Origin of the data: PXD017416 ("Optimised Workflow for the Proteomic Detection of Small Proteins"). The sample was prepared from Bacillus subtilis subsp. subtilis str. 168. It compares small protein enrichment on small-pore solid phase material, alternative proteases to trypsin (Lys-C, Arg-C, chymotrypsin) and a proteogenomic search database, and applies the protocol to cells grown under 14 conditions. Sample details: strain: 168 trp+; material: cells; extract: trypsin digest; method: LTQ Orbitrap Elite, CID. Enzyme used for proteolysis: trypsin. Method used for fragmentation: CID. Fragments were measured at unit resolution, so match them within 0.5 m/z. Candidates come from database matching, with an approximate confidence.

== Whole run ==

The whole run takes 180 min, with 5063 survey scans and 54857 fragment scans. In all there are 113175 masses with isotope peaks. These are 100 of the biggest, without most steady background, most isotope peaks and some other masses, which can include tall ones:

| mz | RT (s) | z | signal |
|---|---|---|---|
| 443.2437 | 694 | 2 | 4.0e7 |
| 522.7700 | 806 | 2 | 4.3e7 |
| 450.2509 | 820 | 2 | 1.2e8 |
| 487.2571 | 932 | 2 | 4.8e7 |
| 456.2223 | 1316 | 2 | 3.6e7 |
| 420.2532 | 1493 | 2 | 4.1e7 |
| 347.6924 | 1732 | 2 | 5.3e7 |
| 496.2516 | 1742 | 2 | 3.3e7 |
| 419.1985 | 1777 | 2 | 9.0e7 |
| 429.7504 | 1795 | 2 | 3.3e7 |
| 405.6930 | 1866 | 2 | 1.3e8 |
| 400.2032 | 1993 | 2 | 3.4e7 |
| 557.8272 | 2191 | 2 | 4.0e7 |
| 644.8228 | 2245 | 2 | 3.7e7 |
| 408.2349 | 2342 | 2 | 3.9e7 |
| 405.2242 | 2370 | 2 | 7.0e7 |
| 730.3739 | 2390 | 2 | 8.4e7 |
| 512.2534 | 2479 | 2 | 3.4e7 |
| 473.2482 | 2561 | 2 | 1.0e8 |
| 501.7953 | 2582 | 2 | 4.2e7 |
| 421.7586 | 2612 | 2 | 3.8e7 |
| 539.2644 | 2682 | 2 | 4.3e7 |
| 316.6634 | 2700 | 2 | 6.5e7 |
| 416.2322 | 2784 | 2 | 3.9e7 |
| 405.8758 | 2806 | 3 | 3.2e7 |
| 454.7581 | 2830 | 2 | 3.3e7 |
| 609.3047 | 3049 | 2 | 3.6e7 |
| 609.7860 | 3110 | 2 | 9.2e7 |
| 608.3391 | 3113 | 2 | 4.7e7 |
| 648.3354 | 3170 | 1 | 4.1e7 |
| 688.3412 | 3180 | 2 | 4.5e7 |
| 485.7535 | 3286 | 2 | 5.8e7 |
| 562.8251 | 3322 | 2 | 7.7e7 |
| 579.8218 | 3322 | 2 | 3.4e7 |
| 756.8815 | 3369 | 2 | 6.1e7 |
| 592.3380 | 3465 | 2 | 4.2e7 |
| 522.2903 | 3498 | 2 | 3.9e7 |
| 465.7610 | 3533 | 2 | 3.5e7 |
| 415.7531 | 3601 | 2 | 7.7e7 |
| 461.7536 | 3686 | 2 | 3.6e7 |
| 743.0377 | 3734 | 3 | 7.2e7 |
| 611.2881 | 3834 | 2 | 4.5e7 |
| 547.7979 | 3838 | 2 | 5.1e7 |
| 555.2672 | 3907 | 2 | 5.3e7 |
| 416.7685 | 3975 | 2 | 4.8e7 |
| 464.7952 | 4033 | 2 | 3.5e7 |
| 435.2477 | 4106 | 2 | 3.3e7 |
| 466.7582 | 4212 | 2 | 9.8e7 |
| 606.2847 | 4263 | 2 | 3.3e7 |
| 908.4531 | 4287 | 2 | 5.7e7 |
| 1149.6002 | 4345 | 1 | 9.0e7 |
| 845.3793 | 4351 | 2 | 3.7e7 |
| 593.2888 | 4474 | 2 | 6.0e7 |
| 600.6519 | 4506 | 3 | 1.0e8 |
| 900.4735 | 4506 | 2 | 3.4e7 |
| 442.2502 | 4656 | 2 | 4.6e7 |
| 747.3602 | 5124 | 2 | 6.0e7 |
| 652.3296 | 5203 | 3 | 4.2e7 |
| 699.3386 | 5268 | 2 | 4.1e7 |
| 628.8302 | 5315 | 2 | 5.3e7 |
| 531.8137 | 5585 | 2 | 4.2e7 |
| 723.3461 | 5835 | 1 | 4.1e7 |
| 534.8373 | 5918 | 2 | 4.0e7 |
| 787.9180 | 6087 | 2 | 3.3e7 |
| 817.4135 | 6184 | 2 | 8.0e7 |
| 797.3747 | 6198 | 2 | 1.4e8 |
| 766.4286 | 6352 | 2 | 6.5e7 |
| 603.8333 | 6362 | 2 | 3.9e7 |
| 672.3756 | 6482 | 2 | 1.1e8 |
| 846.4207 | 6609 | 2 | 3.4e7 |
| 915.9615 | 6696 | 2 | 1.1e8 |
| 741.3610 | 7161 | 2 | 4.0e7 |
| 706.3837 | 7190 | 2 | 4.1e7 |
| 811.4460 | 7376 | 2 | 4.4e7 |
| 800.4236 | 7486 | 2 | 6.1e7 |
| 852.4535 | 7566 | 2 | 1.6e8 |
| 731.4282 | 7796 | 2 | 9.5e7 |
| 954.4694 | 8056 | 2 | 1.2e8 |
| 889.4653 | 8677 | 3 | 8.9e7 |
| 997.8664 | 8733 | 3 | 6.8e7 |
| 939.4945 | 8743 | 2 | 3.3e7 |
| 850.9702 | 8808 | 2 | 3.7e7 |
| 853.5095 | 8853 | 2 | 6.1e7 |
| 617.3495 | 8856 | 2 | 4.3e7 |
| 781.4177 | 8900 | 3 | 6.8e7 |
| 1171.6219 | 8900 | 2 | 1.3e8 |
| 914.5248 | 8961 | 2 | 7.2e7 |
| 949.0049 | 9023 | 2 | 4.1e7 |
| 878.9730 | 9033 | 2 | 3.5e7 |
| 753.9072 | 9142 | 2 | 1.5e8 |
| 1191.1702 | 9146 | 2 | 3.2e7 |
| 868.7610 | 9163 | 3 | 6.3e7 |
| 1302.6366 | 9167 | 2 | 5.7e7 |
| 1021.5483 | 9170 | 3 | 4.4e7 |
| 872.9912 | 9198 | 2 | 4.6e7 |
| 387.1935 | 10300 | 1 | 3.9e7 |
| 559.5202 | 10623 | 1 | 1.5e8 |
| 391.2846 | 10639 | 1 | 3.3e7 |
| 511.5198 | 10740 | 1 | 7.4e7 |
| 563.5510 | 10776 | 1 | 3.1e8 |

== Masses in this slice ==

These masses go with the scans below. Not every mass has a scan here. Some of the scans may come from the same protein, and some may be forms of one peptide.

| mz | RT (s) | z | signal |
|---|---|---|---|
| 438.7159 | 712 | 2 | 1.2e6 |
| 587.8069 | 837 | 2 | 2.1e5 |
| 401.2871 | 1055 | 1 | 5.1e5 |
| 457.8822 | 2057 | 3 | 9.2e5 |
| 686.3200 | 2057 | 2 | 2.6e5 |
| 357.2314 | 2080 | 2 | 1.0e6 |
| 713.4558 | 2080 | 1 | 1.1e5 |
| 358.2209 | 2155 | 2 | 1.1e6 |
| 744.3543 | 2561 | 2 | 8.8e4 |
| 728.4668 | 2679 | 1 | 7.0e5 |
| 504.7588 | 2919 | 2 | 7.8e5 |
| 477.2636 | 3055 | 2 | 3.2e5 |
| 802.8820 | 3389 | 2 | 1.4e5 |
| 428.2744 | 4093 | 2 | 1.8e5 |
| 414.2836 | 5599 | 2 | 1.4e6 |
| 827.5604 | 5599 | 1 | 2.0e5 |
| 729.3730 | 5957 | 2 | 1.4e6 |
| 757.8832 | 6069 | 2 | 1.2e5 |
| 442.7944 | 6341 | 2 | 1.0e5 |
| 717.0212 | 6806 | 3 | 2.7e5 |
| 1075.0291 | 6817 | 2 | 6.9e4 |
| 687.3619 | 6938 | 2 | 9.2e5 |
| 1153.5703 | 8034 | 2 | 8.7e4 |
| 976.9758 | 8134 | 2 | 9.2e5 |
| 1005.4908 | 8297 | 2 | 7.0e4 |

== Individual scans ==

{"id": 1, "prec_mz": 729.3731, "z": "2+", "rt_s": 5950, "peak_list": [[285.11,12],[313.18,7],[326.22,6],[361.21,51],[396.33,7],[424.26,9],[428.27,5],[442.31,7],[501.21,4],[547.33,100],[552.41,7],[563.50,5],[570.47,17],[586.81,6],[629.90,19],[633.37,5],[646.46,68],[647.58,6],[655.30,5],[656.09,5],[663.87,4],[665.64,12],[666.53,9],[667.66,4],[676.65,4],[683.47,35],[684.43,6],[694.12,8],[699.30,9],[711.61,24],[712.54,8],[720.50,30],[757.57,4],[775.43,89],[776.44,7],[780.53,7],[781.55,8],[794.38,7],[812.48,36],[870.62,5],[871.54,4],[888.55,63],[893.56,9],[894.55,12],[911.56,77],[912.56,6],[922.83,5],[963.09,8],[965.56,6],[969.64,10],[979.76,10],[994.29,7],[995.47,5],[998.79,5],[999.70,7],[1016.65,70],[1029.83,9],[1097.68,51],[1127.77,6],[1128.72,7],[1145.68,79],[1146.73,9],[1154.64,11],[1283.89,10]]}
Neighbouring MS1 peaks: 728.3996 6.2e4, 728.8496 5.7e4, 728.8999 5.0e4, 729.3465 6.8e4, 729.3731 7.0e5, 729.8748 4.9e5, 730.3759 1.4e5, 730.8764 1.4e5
Sequence: AGAIEQLEVWGER (confident)
Source protein: Signal recognition particle receptor FtsY (ftsY, P51835)
Identified fragments: 547.33 = y4, 775.43 = y6, 1145.68 = y9, 911.56 = b9, 1016.65 = y8, 646.46 = y5, 888.55 = y7, 1097.68 = b10, 361.21 = y3, 812.48 = b8, 683.47 = b7, 720.50 = prec-H2O^2+, 629.90 = y10^2+, 570.47 = b6, 894.55 = b9-NH3, 665.64 = y11^2+, 1154.64 = b11, 1283.89 = b12, 424.26 = b5-H2O, 1146.73 = y9 13C, 893.56 = b9-H2O, 694.12 = y12^2+, 776.44 = y6 13C, 313.18 = b4, 442.31 = b5, 552.41 = b6-H2O, 1128.72 = y9-NH3, 684.43 = b7 13C, 1127.77 = y9-H2O, 912.56 = b9 13C, 647.58 = y5 13C, 870.62 = y7-H2O, 757.57 = y6-H2O

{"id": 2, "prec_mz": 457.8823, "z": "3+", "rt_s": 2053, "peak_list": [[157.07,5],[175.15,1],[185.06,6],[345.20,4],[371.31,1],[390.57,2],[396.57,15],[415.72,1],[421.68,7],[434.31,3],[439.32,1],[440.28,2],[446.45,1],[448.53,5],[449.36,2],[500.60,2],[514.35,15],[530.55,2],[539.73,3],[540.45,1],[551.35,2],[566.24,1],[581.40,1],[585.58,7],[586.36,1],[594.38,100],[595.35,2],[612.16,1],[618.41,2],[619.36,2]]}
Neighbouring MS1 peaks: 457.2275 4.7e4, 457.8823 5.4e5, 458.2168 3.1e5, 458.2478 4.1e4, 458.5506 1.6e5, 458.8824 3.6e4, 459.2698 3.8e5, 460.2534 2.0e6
Sequence: AIC[Carbamidomethyl]TEELEHGGR (fairly confident)
Source protein: S-adenosylmethionine:tRNA ribosyltransferase-isomerase (queA, O32054)
Identified fragments: 594.38 = y10^2+, 514.35 = y9^2+, 396.57 = y10^3+, 185.06 = b2, 345.20 = b3, 434.31 = y11^3+

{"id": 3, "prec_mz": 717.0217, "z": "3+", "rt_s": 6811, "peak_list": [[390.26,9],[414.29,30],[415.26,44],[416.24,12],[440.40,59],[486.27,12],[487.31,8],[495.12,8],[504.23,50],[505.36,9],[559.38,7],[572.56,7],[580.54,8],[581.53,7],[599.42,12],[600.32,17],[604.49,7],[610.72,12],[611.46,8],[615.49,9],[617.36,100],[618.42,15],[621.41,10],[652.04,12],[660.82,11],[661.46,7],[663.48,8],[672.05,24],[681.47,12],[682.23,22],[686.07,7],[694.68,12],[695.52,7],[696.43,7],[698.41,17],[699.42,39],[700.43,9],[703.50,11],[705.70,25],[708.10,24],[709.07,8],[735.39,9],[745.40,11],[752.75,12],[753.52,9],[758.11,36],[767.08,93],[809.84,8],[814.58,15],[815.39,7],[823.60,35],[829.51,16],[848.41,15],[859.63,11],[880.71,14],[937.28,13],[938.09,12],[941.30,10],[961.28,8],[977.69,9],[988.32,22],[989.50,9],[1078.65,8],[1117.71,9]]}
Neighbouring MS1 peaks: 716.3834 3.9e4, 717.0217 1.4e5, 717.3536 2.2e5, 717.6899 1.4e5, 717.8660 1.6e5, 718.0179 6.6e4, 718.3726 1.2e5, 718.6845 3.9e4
Sequence: HIISFFNEGDC[Carbamidomethyl]LVLNNTR (confident)
Source protein: S-adenosylmethionine:tRNA ribosyltransferase-isomerase (queA, O32054)
Identified fragments: 617.36 = y5, 767.08 = b13^2+, 504.23 = y4, 415.26 = y7^2+, 699.42 = y6-NH3, 758.11 = b13-H2O^2+, 823.60 = b14^2+, 988.32 = b17^2+ or b8, 600.32 = y5-NH3, 698.41 = y6-H2O, 829.51 = y7, 618.42 = y5 13C, 814.58 = b14-H2O^2+, 880.71 = b15^2+, 599.42 = y5-H2O, 859.63 = b7, 660.82 = b11^2+, 745.40 = b6, 390.26 = y3, 505.36 = y4 13C, 700.43 = y6-NH3 13C

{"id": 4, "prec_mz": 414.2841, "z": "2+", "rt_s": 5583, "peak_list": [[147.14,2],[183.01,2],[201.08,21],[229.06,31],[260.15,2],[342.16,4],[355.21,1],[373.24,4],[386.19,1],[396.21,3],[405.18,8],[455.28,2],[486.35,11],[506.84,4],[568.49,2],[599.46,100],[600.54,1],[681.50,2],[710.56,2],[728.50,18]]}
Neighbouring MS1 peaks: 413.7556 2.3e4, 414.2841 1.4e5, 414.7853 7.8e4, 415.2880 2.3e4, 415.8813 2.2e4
Sequence: VELLLLK (confident)
Source protein: S-adenosylmethionine:tRNA ribosyltransferase-isomerase (queA, O32054)
Identified fragments: 599.46 = y5, 229.06 = b2, 201.08 = a2, 728.50 = y6, 486.35 = y4, 405.18 = prec-H2O^2+, 373.24 = y3, 342.16 = b3, 681.50 = b6, 260.15 = y2, 455.28 = b4, 147.14 = y1, 600.54 = y5 13C

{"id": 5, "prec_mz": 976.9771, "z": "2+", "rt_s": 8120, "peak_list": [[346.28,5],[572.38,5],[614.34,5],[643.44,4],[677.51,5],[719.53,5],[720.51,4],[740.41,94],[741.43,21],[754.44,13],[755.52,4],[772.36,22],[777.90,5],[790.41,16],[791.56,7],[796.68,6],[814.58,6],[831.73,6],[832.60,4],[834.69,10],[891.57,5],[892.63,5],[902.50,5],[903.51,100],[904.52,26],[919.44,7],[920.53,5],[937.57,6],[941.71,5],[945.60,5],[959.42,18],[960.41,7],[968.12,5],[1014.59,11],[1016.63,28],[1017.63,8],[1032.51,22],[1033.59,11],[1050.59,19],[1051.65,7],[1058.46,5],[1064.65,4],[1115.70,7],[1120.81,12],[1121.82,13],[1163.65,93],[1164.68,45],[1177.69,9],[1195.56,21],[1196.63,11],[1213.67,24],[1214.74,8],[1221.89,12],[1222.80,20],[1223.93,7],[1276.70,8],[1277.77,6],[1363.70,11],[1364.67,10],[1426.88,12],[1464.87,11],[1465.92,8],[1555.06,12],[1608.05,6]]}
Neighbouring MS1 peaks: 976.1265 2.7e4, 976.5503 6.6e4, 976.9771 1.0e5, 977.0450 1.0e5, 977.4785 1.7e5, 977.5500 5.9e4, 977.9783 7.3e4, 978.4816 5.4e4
Sequence: ASSGWTSIFIYPGYEFK (confident)
Source protein: S-adenosylmethionine:tRNA ribosyltransferase-isomerase (queA, O32054)
Identified fragments: 903.51 = y7, 740.41 = y6, 1163.65 = y9, 1164.68 = y9 13C, 1016.63 = y8, 904.52 = y7 13C, 1213.67 = b11, 1032.51 = b10-H2O, 772.36 = b8-H2O, 741.43 = y6 13C, 1195.56 = b11-H2O, 1050.59 = b10, 790.41 = b8, 1464.87 = y12, 1363.70 = y11, 1196.63 = b11-H2O 13C, 1033.59 = b10-H2O 13C, 1364.67 = y11 13C, 1276.70 = y10, 1465.92 = y12 13C, 1214.74 = b11 13C, 1017.63 = y8 13C, 919.44 = b9-H2O, 1051.65 = b10 13C, 791.56 = b8 13C, 1277.77 = y10 13C, 937.57 = b9, 968.12 = prec-H2O^2+, 572.38 = b6-H2O, 677.51 = b7, 941.71 = y16^2+, 643.44 = y5

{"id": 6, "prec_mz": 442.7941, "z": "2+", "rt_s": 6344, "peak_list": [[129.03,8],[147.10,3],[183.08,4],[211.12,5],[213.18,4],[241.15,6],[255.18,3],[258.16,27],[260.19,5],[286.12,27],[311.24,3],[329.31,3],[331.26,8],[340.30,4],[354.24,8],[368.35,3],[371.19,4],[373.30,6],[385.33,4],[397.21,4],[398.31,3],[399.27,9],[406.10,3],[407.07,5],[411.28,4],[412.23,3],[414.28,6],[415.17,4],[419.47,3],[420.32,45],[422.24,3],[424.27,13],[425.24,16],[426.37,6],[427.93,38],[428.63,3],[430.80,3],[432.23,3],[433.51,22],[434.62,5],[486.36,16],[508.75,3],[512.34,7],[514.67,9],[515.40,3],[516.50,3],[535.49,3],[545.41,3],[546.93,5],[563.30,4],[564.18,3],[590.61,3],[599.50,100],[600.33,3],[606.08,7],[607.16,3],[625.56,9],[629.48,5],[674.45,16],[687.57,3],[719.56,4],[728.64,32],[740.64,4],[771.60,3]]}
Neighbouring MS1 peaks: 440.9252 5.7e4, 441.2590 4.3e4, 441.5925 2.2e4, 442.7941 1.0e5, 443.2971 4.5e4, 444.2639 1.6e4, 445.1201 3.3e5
Relative to scan 4, the neutral mass is about 57.02 Da heavier. Shared peaks include scan 4's y1, y2, y3, y4, y5 and y6. Moved by the same mass: that scan's b2 to 286.12, b3 to 399.27, b4 to 512.34.
Sequence: [Carbamidomethyl]-VELLLLK (fairly confident)
Source protein: S-adenosylmethionine:tRNA ribosyltransferase-isomerase (queA, O32054)
Identified fragments: 599.50 = y5, 728.64 = y6, 286.12 = b2, 258.16 = a2, 486.36 = y4, 399.27 = b3, 625.56 = b5, 129.03 = a1 or y1-H2O, 512.34 = b4, 373.30 = y3, 260.19 = y2, 371.19 = a3, 600.33 = y5 13C, 147.10 = y1

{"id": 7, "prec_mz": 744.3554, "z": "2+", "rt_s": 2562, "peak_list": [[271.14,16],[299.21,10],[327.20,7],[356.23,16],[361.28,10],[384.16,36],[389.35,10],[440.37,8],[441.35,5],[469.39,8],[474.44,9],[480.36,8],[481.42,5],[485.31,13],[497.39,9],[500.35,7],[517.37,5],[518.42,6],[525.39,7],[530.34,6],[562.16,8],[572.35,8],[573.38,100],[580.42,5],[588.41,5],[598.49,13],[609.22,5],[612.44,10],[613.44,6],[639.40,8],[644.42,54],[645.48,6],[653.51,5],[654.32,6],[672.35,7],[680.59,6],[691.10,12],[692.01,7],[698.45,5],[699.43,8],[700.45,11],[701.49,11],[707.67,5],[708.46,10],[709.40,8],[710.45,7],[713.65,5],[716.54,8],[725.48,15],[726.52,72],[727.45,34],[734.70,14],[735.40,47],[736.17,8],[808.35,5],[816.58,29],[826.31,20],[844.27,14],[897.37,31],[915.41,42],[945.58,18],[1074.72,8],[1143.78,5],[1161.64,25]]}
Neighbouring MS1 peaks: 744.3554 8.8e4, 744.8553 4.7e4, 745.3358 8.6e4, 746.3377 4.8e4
Sequence: YYSEEATAPTTVR (confident)
Source protein: Sensor histidine kinase CssS (cssS, O32193)
Identified fragments: 573.38 = y5, 644.42 = y6, 735.40 = prec-H2O^2+, 915.41 = b8, 897.37 = b8-H2O, 816.58 = y8, 1161.64 = y11, 826.31 = b7-H2O, 945.58 = y9, 844.27 = b7, 299.21 = a2, 572.35 = y11-H2O^2+, 1074.72 = y10, 327.20 = b2, 672.35 = b5, 654.32 = b5-H2O, 645.48 = y6 13C

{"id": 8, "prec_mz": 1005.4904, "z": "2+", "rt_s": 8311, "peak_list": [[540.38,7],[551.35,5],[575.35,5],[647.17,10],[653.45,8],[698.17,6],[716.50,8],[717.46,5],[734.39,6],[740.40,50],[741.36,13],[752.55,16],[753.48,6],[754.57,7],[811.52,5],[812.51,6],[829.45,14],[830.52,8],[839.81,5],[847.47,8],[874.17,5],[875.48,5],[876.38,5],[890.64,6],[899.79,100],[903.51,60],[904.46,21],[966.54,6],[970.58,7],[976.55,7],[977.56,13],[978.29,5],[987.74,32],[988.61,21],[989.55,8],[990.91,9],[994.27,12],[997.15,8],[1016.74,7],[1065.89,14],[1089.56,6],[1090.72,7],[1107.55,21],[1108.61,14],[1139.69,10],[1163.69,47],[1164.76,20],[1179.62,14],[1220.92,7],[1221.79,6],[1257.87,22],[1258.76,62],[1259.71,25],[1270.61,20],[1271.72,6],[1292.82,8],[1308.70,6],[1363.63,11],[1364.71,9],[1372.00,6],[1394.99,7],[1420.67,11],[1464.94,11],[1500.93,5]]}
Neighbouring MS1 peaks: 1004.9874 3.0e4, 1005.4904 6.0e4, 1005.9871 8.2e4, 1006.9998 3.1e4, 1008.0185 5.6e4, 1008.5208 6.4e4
Sequence: [Carbamidomethyl]-ASSGWTSIFIYPGYEFK (doubtful)
Source protein: S-adenosylmethionine:tRNA ribosyltransferase-isomerase (queA, O32054), if the peptide is right
Identified fragments: 903.51 = y7, 740.40 = y6, 1163.69 = y9, 1107.55 = b10, 904.46 = y7 13C, 1164.76 = y9 13C, 1270.61 = b11, 1108.61 = b10 13C, 829.45 = b8-H2O, 741.36 = y6 13C, 994.27 = b9, 1363.63 = y11, 1464.94 = y12, 647.17 = b6, 1364.71 = y11 13C, 830.52 = b8-H2O 13C, 847.47 = b8, 976.55 = b9-H2O, 1271.72 = b11 13C, 966.54 = a9, 1089.56 = b10-H2O, 734.39 = b7

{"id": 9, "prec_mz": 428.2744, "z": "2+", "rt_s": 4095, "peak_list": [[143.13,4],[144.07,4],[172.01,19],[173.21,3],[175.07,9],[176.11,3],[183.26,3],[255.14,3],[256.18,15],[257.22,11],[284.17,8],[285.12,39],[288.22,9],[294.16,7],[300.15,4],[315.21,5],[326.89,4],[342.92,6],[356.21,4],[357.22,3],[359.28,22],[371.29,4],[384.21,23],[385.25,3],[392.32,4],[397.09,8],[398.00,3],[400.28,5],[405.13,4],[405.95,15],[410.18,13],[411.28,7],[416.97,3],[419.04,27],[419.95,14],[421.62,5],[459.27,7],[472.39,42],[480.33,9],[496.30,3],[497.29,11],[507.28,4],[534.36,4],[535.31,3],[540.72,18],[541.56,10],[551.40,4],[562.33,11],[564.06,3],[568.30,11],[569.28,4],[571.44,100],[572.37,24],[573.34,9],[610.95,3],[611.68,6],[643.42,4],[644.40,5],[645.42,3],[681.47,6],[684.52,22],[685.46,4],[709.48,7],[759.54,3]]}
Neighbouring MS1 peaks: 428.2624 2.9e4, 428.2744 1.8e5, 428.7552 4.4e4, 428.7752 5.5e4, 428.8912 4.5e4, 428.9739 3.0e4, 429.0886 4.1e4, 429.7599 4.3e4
Sequence: [Carbamidomethyl]-GGIVLAIR (fairly confident)
Source protein: Signal recognition particle receptor FtsY (ftsY, P51835)
Identified fragments: 571.44 = y5, 472.39 = y4, 285.12 = b3, 572.37 = y5 13C, 384.21 = b4, 359.28 = y3, 684.52 = y6, 172.01 = b2, 497.29 = b5, 568.30 = b6, 288.22 = y2, 175.07 = y1, 681.47 = b7, 569.28 = b6 13C, 356.21 = a4, 371.29 = y7^2+, 685.46 = y6 13C, 385.25 = b4 13C

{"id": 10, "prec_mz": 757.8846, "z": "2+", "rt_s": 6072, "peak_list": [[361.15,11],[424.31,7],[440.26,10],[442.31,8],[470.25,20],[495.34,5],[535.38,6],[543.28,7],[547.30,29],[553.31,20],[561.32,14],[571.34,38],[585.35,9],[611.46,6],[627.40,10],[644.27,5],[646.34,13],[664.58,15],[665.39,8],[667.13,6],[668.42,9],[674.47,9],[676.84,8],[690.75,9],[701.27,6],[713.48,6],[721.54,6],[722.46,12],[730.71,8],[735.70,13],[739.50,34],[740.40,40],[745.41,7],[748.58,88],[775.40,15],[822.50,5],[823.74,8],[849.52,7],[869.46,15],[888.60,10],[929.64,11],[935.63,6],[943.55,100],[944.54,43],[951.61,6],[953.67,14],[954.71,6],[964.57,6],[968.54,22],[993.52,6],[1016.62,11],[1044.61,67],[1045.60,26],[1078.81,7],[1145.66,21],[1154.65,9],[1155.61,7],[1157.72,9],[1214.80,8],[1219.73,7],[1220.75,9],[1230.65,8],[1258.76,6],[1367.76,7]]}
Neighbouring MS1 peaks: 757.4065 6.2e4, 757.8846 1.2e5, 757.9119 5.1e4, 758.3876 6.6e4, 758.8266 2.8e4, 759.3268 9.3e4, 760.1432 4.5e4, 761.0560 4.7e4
Compared with scan 1, this peptide measures about 57.02 Da heavier. Recurring here: scan 1's y3, y4, y5, y6, y7, y8 and y9. Moved by the same mass: that scan's b6 to 627.40, b7 to 740.40, b8 to 869.46, b9 to 968.54, b10 to 1154.65.
Sequence: [Carbamidomethyl]-AGAIEQLEVWGER (leaning)
Source protein: Signal recognition particle receptor FtsY (ftsY, P51835), if the peptide is right
Identified fragments: 748.58 = prec-H2O^2+, 740.40 = b7, 547.30 = y4, 968.54 = b9, 1145.66 = y9, 869.46 = b8, 775.40 = y6, 646.34 = y5, 722.46 = b7-H2O, 361.15 = y3, 1016.62 = y8, 888.60 = y7, 627.40 = b6, 1154.65 = b10, 1155.61 = b10 13C, 1258.76 = y10, 951.61 = b9-NH3

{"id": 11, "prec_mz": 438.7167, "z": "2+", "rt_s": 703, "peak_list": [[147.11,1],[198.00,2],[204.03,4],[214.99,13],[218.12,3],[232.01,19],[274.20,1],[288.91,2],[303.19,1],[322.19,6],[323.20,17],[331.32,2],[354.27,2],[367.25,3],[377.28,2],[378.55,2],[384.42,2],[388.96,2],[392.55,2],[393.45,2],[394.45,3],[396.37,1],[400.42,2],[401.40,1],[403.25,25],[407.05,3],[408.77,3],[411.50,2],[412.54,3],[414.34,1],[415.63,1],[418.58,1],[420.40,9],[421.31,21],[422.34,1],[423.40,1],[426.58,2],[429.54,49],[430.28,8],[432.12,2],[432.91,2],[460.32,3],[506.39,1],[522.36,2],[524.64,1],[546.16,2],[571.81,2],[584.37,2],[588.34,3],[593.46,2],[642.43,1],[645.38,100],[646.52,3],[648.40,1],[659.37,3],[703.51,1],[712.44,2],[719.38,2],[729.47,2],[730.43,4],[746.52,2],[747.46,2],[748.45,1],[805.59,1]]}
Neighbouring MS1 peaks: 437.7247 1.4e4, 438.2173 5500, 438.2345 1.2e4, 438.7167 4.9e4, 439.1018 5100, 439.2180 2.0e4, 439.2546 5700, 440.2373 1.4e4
Sequence: AC[Carbamidomethyl]GQEIAK (confident)
Source protein: DUF4352 domain-containing protein (yxkC, A0AAT9J480)
Identified fragments: 645.38 = y6, 429.54 = prec-H2O^2+, 403.25 = y7^2+, 232.01 = b2, 323.20 = y6^2+, 214.99 = b2-NH3, 730.43 = b7, 204.03 = a2, 659.37 = b6, 460.32 = y4, 646.52 = y6 13C, 588.34 = y5, 218.12 = y2, 331.32 = y3, 546.16 = b5

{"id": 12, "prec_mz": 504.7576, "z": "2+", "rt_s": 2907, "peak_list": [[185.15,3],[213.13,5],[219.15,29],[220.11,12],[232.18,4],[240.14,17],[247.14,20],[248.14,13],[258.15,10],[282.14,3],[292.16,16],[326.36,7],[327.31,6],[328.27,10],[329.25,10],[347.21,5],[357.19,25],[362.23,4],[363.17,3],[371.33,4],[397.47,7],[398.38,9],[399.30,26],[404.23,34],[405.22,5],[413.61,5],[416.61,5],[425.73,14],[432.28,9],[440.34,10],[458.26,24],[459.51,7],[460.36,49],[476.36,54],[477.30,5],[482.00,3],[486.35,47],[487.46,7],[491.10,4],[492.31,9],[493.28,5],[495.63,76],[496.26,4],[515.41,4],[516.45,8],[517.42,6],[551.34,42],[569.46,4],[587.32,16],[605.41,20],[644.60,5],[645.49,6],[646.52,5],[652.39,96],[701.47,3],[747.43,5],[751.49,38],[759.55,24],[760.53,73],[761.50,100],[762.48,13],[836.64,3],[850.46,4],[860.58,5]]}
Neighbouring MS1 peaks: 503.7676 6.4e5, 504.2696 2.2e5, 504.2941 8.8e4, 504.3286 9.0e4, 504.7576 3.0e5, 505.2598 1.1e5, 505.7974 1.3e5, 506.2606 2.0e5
Sequence: GTVVTFGDGR (confident)
Source protein: S-adenosylmethionine:tRNA ribosyltransferase-isomerase (queA, O32054)
Identified fragments: 652.39 = y6, 495.63 = prec-H2O^2+, 476.36 = y9^2+, 551.34 = y5, 751.49 = y7, 404.23 = y4, 357.19 = b4, 458.26 = b5, 605.41 = b6, 240.14 = b3-H2O, 587.32 = b6-H2O, 425.73 = y8^2+, 440.34 = b5-H2O, 258.15 = b3, 329.25 = a4 or y3-H2O, 405.22 = y4 13C, 347.21 = y3, 850.46 = y8, 232.18 = y2

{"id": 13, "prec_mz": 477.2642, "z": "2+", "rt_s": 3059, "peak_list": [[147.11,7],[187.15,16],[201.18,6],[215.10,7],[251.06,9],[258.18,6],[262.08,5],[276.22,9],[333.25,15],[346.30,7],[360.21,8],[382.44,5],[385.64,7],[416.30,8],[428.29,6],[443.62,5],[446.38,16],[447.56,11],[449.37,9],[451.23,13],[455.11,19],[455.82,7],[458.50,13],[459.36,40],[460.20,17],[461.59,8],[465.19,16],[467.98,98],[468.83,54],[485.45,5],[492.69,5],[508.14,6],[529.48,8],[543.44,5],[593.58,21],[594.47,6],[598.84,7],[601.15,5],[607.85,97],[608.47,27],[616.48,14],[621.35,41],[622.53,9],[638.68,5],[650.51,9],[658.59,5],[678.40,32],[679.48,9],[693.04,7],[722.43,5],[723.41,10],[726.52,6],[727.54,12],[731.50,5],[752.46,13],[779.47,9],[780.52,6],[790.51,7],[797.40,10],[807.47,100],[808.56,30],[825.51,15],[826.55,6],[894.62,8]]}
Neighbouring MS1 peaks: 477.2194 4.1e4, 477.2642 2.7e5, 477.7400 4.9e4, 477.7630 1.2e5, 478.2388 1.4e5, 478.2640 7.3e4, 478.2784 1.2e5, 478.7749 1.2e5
Sequence: RFFGLGEK (confident)
Source protein: Nucleoid occlusion protein (noc, P37524)
Identified fragments: 807.47 = b7, 467.98 = prec-H2O^2+, 621.35 = b5, 678.40 = b6, 808.56 = b7 13C, 446.38 = y4, 333.25 = y3, 451.23 = b3, 797.40 = y7, 622.53 = b5 13C, 779.47 = y7-H2O or a7, 276.22 = y2 or a2, 650.51 = y6, 679.48 = b6 13C, 147.11 = y1, 790.51 = b7-NH3, 428.29 = y4-H2O, 258.18 = y2-H2O

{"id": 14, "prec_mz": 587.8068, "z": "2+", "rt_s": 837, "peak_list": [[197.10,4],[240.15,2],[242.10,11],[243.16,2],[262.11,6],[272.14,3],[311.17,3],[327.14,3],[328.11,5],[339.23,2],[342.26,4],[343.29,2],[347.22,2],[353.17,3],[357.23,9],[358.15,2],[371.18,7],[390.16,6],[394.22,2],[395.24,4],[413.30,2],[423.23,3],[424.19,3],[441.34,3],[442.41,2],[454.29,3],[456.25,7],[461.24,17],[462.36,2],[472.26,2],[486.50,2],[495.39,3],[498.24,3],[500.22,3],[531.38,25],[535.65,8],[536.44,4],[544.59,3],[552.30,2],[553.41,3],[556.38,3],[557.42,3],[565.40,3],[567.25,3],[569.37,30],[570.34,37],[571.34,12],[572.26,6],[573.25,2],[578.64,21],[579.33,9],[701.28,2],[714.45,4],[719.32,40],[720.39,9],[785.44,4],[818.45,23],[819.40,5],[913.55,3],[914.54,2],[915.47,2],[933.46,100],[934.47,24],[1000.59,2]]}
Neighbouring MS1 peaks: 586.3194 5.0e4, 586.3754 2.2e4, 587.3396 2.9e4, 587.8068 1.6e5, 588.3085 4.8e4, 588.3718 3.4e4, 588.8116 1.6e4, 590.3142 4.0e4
Sequence: LKDVEEAQSR (confident)
Source protein: Flagellar motor switch protein FliG (fliG, P23448)
Identified fragments: 933.46 = y8, 719.32 = y6, 531.38 = y9^2+, 934.47 = y8 13C, 818.45 = y7, 578.64 = prec-H2O^2+, 461.24 = y4, 242.10 = b2, 357.23 = b3, 720.39 = y6 13C, 456.25 = b4, 390.16 = y3, 262.11 = y2, 819.40 = y7 13C, 714.45 = b6, 785.44 = b7, 913.55 = b8, 567.25 = b5-H2O, 914.54 = b8 13C, 462.36 = y4 13C, 339.23 = b3-H2O, 701.28 = y6-H2O, 358.15 = b3 13C

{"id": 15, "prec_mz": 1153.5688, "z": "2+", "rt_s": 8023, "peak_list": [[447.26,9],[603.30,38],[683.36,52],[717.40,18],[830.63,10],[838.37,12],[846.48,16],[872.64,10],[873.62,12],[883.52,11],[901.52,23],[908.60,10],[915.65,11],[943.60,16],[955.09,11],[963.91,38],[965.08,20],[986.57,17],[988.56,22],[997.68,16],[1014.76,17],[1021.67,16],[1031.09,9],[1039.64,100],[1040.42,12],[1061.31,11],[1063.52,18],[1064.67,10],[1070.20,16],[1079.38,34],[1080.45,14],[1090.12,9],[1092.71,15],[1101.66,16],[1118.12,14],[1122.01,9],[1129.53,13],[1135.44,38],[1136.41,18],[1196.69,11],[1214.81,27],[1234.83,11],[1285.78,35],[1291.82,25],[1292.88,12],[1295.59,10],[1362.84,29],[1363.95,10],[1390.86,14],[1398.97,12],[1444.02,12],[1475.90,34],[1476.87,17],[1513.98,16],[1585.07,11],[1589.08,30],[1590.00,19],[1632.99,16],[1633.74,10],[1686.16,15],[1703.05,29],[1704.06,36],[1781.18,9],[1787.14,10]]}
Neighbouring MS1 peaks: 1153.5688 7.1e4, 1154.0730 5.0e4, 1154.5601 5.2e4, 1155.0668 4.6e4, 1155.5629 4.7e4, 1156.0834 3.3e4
Sequence: EVPEAPHEVLLALDATTGQNAM (confident)
Source protein: Signal recognition particle receptor FtsY (ftsY, P51835)
Identified fragments: 1039.64 = y20^2+, 603.30 = y6-H2O, 1285.78 = b12, 1079.38 = b21^2+, 1214.81 = b11, 988.56 = b9, 1513.98 = b14, 1101.66 = b10, 1021.67 = y10, 1092.71 = y11, 1398.97 = b13, 1585.07 = b15, 1196.69 = b11-H2O, 908.60 = y9, 1787.14 = b17, 1781.18 = y17

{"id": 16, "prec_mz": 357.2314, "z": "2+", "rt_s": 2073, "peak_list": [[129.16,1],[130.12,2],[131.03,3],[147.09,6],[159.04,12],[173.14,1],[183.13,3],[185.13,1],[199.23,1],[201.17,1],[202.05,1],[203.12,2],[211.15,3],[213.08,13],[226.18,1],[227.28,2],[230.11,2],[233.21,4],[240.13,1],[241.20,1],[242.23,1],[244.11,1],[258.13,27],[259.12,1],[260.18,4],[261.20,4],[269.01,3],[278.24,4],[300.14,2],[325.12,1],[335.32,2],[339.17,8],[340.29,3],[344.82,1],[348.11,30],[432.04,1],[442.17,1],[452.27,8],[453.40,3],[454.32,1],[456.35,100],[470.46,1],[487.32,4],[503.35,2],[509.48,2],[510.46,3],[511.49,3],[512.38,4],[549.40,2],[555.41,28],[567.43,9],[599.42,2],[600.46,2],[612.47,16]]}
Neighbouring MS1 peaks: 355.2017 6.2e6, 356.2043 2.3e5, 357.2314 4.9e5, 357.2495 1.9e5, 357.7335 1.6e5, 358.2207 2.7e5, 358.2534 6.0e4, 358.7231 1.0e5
Sequence: TGVPVIK (confident)
Source protein: Signal recognition particle receptor FtsY (ftsY, P51835)
Identified fragments: 456.35 = y4, 348.11 = prec-H2O^2+, 555.41 = y5, 258.13 = b3, 612.47 = y6, 159.04 = b2, 567.43 = b6, 147.09 = y1, 278.24 = y5^2+, 260.18 = y2, 131.03 = a2

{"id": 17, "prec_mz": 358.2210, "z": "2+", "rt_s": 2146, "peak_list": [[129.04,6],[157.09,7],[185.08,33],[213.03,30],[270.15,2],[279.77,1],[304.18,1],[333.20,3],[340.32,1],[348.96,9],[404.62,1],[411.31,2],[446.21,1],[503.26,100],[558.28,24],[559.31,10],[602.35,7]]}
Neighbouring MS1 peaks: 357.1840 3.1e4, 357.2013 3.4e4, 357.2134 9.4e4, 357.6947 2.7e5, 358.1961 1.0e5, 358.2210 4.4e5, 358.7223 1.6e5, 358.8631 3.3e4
Sequence: LVGLGEK (leaning) or LVGLEGK (doubtful)
More than one peptide fits the precursor and some of the fragments.
Source protein: Signal recognition particle receptor FtsY (ftsY, P51835), if the peptide is right
Identified fragments for the leading candidate: 503.26 = y5, 185.08 = a2, 213.03 = b2, 348.96 = prec-H2O^2+, 602.35 = y6, 129.04 = y1-H2O, 333.20 = y3, 270.15 = b3

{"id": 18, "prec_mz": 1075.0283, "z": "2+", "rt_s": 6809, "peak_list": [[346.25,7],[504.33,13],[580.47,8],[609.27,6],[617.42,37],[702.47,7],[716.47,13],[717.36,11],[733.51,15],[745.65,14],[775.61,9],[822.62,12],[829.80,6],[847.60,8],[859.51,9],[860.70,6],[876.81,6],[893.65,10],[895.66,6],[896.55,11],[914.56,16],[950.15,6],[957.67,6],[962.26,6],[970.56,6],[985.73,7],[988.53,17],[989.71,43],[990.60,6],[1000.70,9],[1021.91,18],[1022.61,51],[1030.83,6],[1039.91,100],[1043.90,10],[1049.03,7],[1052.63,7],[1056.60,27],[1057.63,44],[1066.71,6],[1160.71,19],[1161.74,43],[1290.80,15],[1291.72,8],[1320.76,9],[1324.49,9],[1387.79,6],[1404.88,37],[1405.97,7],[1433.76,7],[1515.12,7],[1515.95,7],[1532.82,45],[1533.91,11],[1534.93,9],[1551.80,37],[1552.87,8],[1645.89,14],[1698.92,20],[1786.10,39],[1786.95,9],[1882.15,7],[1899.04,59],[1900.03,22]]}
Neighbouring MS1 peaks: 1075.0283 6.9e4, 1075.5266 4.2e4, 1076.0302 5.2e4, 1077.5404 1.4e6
The same neutral mass as scan 3, in a different charge state and at about the same time. Shared peaks include that scan's b6, b7, y4, y5 and y7.
Sequence: HIISFFNEGDC[Carbamidomethyl]LVLNNTR (confident)
Source protein: S-adenosylmethionine:tRNA ribosyltransferase-isomerase (queA, O32054)
Identified fragments: 1899.04 = y16, 1532.82 = b13, 1161.74 = y10, 989.71 = y8, 1786.10 = y15, 617.42 = y5, 1551.80 = y13, 1404.88 = y12, 1900.03 = y16 13C, 1698.92 = y14, 1160.71 = b10, 988.53 = b8, 1290.80 = y11, 745.65 = b6, 1645.89 = b14, 504.33 = y4, 716.47 = y6, 1533.91 = b13 13C, 893.65 = y15^2+, 1320.76 = b11, 859.51 = b7, 1786.95 = y15 13C, 580.47 = b5-H2O, 1552.87 = y13 13C, 1291.72 = y11 13C, 1433.76 = b12, 1405.97 = y12 13C, 1882.15 = y16-NH3, 346.25 = b3-H2O, 829.80 = y7, 970.56 = b8-H2O, 1387.79 = y12-NH3, 860.70 = b7 13C, 950.15 = y16^2+, 990.60 = y8 13C

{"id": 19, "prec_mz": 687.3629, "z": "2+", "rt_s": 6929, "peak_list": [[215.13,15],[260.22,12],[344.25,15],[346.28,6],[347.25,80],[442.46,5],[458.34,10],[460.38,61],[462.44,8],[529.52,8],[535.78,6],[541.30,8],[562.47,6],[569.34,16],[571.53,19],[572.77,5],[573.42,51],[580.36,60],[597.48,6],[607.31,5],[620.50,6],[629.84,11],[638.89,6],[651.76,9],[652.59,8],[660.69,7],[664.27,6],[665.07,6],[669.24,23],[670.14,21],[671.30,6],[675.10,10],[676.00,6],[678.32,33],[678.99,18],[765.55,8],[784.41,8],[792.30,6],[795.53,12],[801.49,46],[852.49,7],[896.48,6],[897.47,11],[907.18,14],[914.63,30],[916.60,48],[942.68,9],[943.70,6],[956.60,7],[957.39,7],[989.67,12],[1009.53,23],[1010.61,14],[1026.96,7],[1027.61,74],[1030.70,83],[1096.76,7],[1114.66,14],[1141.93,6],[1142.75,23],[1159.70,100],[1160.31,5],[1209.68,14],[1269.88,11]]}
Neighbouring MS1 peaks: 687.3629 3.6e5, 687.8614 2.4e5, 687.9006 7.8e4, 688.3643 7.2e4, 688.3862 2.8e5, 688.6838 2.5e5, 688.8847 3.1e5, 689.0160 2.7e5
Sequence: DVENDDLLLSLK (confident)
Source protein: Flagellar motor switch protein FliG (fliG, P23448)
Identified fragments: 1159.70 = y10, 1030.70 = y9, 347.25 = y3, 1027.61 = b9, 460.38 = y4, 580.36 = y10^2+, 573.42 = y5 or b5, 916.60 = y8, 801.49 = y7, 678.32 = prec-H2O^2+, 914.63 = b8, 1142.75 = y10-NH3, 1009.53 = b9-H2O, 571.53 = y10-H2O^2+, 215.13 = b2, 344.25 = b3, 1209.68 = b11-H2O, 1114.66 = b10, 260.22 = y2, 897.47 = b8-NH3, 629.84 = y11^2+, 458.34 = b4, 784.41 = b7-NH3, 1096.76 = b10-H2O, 896.48 = b8-H2O, 442.46 = y4-H2O

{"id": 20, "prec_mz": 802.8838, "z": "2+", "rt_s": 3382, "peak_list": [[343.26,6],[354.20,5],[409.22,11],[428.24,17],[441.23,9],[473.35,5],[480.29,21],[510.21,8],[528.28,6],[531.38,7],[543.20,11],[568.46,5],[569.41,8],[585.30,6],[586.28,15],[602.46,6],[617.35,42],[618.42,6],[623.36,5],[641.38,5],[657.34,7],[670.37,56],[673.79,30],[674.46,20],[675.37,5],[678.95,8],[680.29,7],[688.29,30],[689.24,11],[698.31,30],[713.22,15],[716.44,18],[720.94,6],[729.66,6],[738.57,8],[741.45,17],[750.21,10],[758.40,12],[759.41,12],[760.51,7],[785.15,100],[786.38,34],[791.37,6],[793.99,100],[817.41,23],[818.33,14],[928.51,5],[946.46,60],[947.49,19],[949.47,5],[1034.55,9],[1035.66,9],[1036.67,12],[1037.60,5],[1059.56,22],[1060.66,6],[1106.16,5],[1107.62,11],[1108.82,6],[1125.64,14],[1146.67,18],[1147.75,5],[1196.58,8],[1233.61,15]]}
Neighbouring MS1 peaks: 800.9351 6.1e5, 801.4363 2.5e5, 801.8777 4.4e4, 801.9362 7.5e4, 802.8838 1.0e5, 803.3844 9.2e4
Sequence: EELSSIEEAHAYAR (confident)
Source protein: Nucleoid occlusion protein (noc, P37524)
Identified fragments: 793.99 = prec-H2O^2+, 946.46 = y8, 670.37 = y6-H2O, 617.35 = y5, 688.29 = y6, 673.79 = y12^2+, 817.41 = y7, 1059.56 = y9, 480.29 = y4, 947.49 = y8 13C, 1146.67 = y10, 1233.61 = y11, 818.33 = y7 13C, 1125.64 = b10, 1107.62 = b10-H2O, 409.22 = y3, 689.24 = y6 13C, 441.23 = b4-H2O, 1196.58 = b11, 738.57 = y13^2+, 1060.66 = y9 13C, 618.42 = y5 13C, 528.28 = b5-H2O, 1147.75 = y10 13C, 928.51 = y8-H2O, 354.20 = b3-H2O, 641.38 = b6-H2O

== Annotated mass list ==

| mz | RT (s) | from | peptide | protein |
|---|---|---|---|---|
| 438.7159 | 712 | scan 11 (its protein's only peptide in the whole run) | AC[Carbamidomethyl]GQEIAK | yxkC (rests on one peptide) |
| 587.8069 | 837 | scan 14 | LKDVEEAQSR | fliG |
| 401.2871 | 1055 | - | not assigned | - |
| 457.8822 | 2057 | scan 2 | AIC[Carbamidomethyl]TEELEHGGR | queA |
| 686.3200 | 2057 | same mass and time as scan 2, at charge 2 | AIC[Carbamidomethyl]TEELEHGGR | queA |
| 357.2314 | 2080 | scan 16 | TGVPVIK | ftsY |
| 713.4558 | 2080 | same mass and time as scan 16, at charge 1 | TGVPVIK | ftsY |
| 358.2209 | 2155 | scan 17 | LVGLGEK (uncertain) | ftsY, if the peptide is right |
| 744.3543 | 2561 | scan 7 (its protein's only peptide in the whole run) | YYSEEATAPTTVR | cssS (rests on one peptide) |
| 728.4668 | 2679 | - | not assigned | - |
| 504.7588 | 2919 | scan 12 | GTVVTFGDGR | queA |
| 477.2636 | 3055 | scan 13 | RFFGLGEK | noc |
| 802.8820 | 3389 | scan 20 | EELSSIEEAHAYAR | noc |
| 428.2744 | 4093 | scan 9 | [Carbamidomethyl]-GGIVLAIR | ftsY |
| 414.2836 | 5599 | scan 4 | VELLLLK | queA |
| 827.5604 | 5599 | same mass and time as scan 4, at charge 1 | VELLLLK | queA |
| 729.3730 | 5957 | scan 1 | AGAIEQLEVWGER | ftsY |
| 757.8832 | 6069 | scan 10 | [Carbamidomethyl]-AGAIEQLEVWGER (uncertain) | ftsY, if the peptide is right |
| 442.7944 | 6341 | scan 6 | [Carbamidomethyl]-VELLLLK | queA |
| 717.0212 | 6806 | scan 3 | HIISFFNEGDC[Carbamidomethyl]LVLNNTR | queA |
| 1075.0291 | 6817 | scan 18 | HIISFFNEGDC[Carbamidomethyl]LVLNNTR | queA |
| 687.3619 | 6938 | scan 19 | DVENDDLLLSLK | fliG |
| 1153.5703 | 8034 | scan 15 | EVPEAPHEVLLALDATTGQNAM | ftsY |
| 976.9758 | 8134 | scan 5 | ASSGWTSIFIYPGYEFK | queA |
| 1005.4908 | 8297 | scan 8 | [Carbamidomethyl]-ASSGWTSIFIYPGYEFK (only a guess) | queA, if the peptide is right |

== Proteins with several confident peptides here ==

- Scans 1, 9, 15 and 16: 4 peptides of Signal recognition particle receptor FtsY (ftsY, P51835). These scans cover residues 161-180, 234-255 and 281-288 of its 329 residues. Scans 10 and 17 may belong here too.
- Scans 2, 3, 4, 5, 6, 12 and 18: 5 peptides of S-adenosylmethionine:tRNA ribosyltransferase-isomerase (queA, O32054). These scans cover residues 45-62, 79-85, 105-114, 117-128 and 273-289 of its 342 residues. Scan 8 may belong here too.
- Scans 13 and 20: 2 peptides of Nucleoid occlusion protein (noc, P37524). These scans cover residues 7-14 and 125-138 of its 283 residues.
- Scans 14 and 19: 2 peptides of Flagellar motor switch protein FliG (fliG, P23448). These scans cover residues 258-269 and 303-312 of its 338 residues.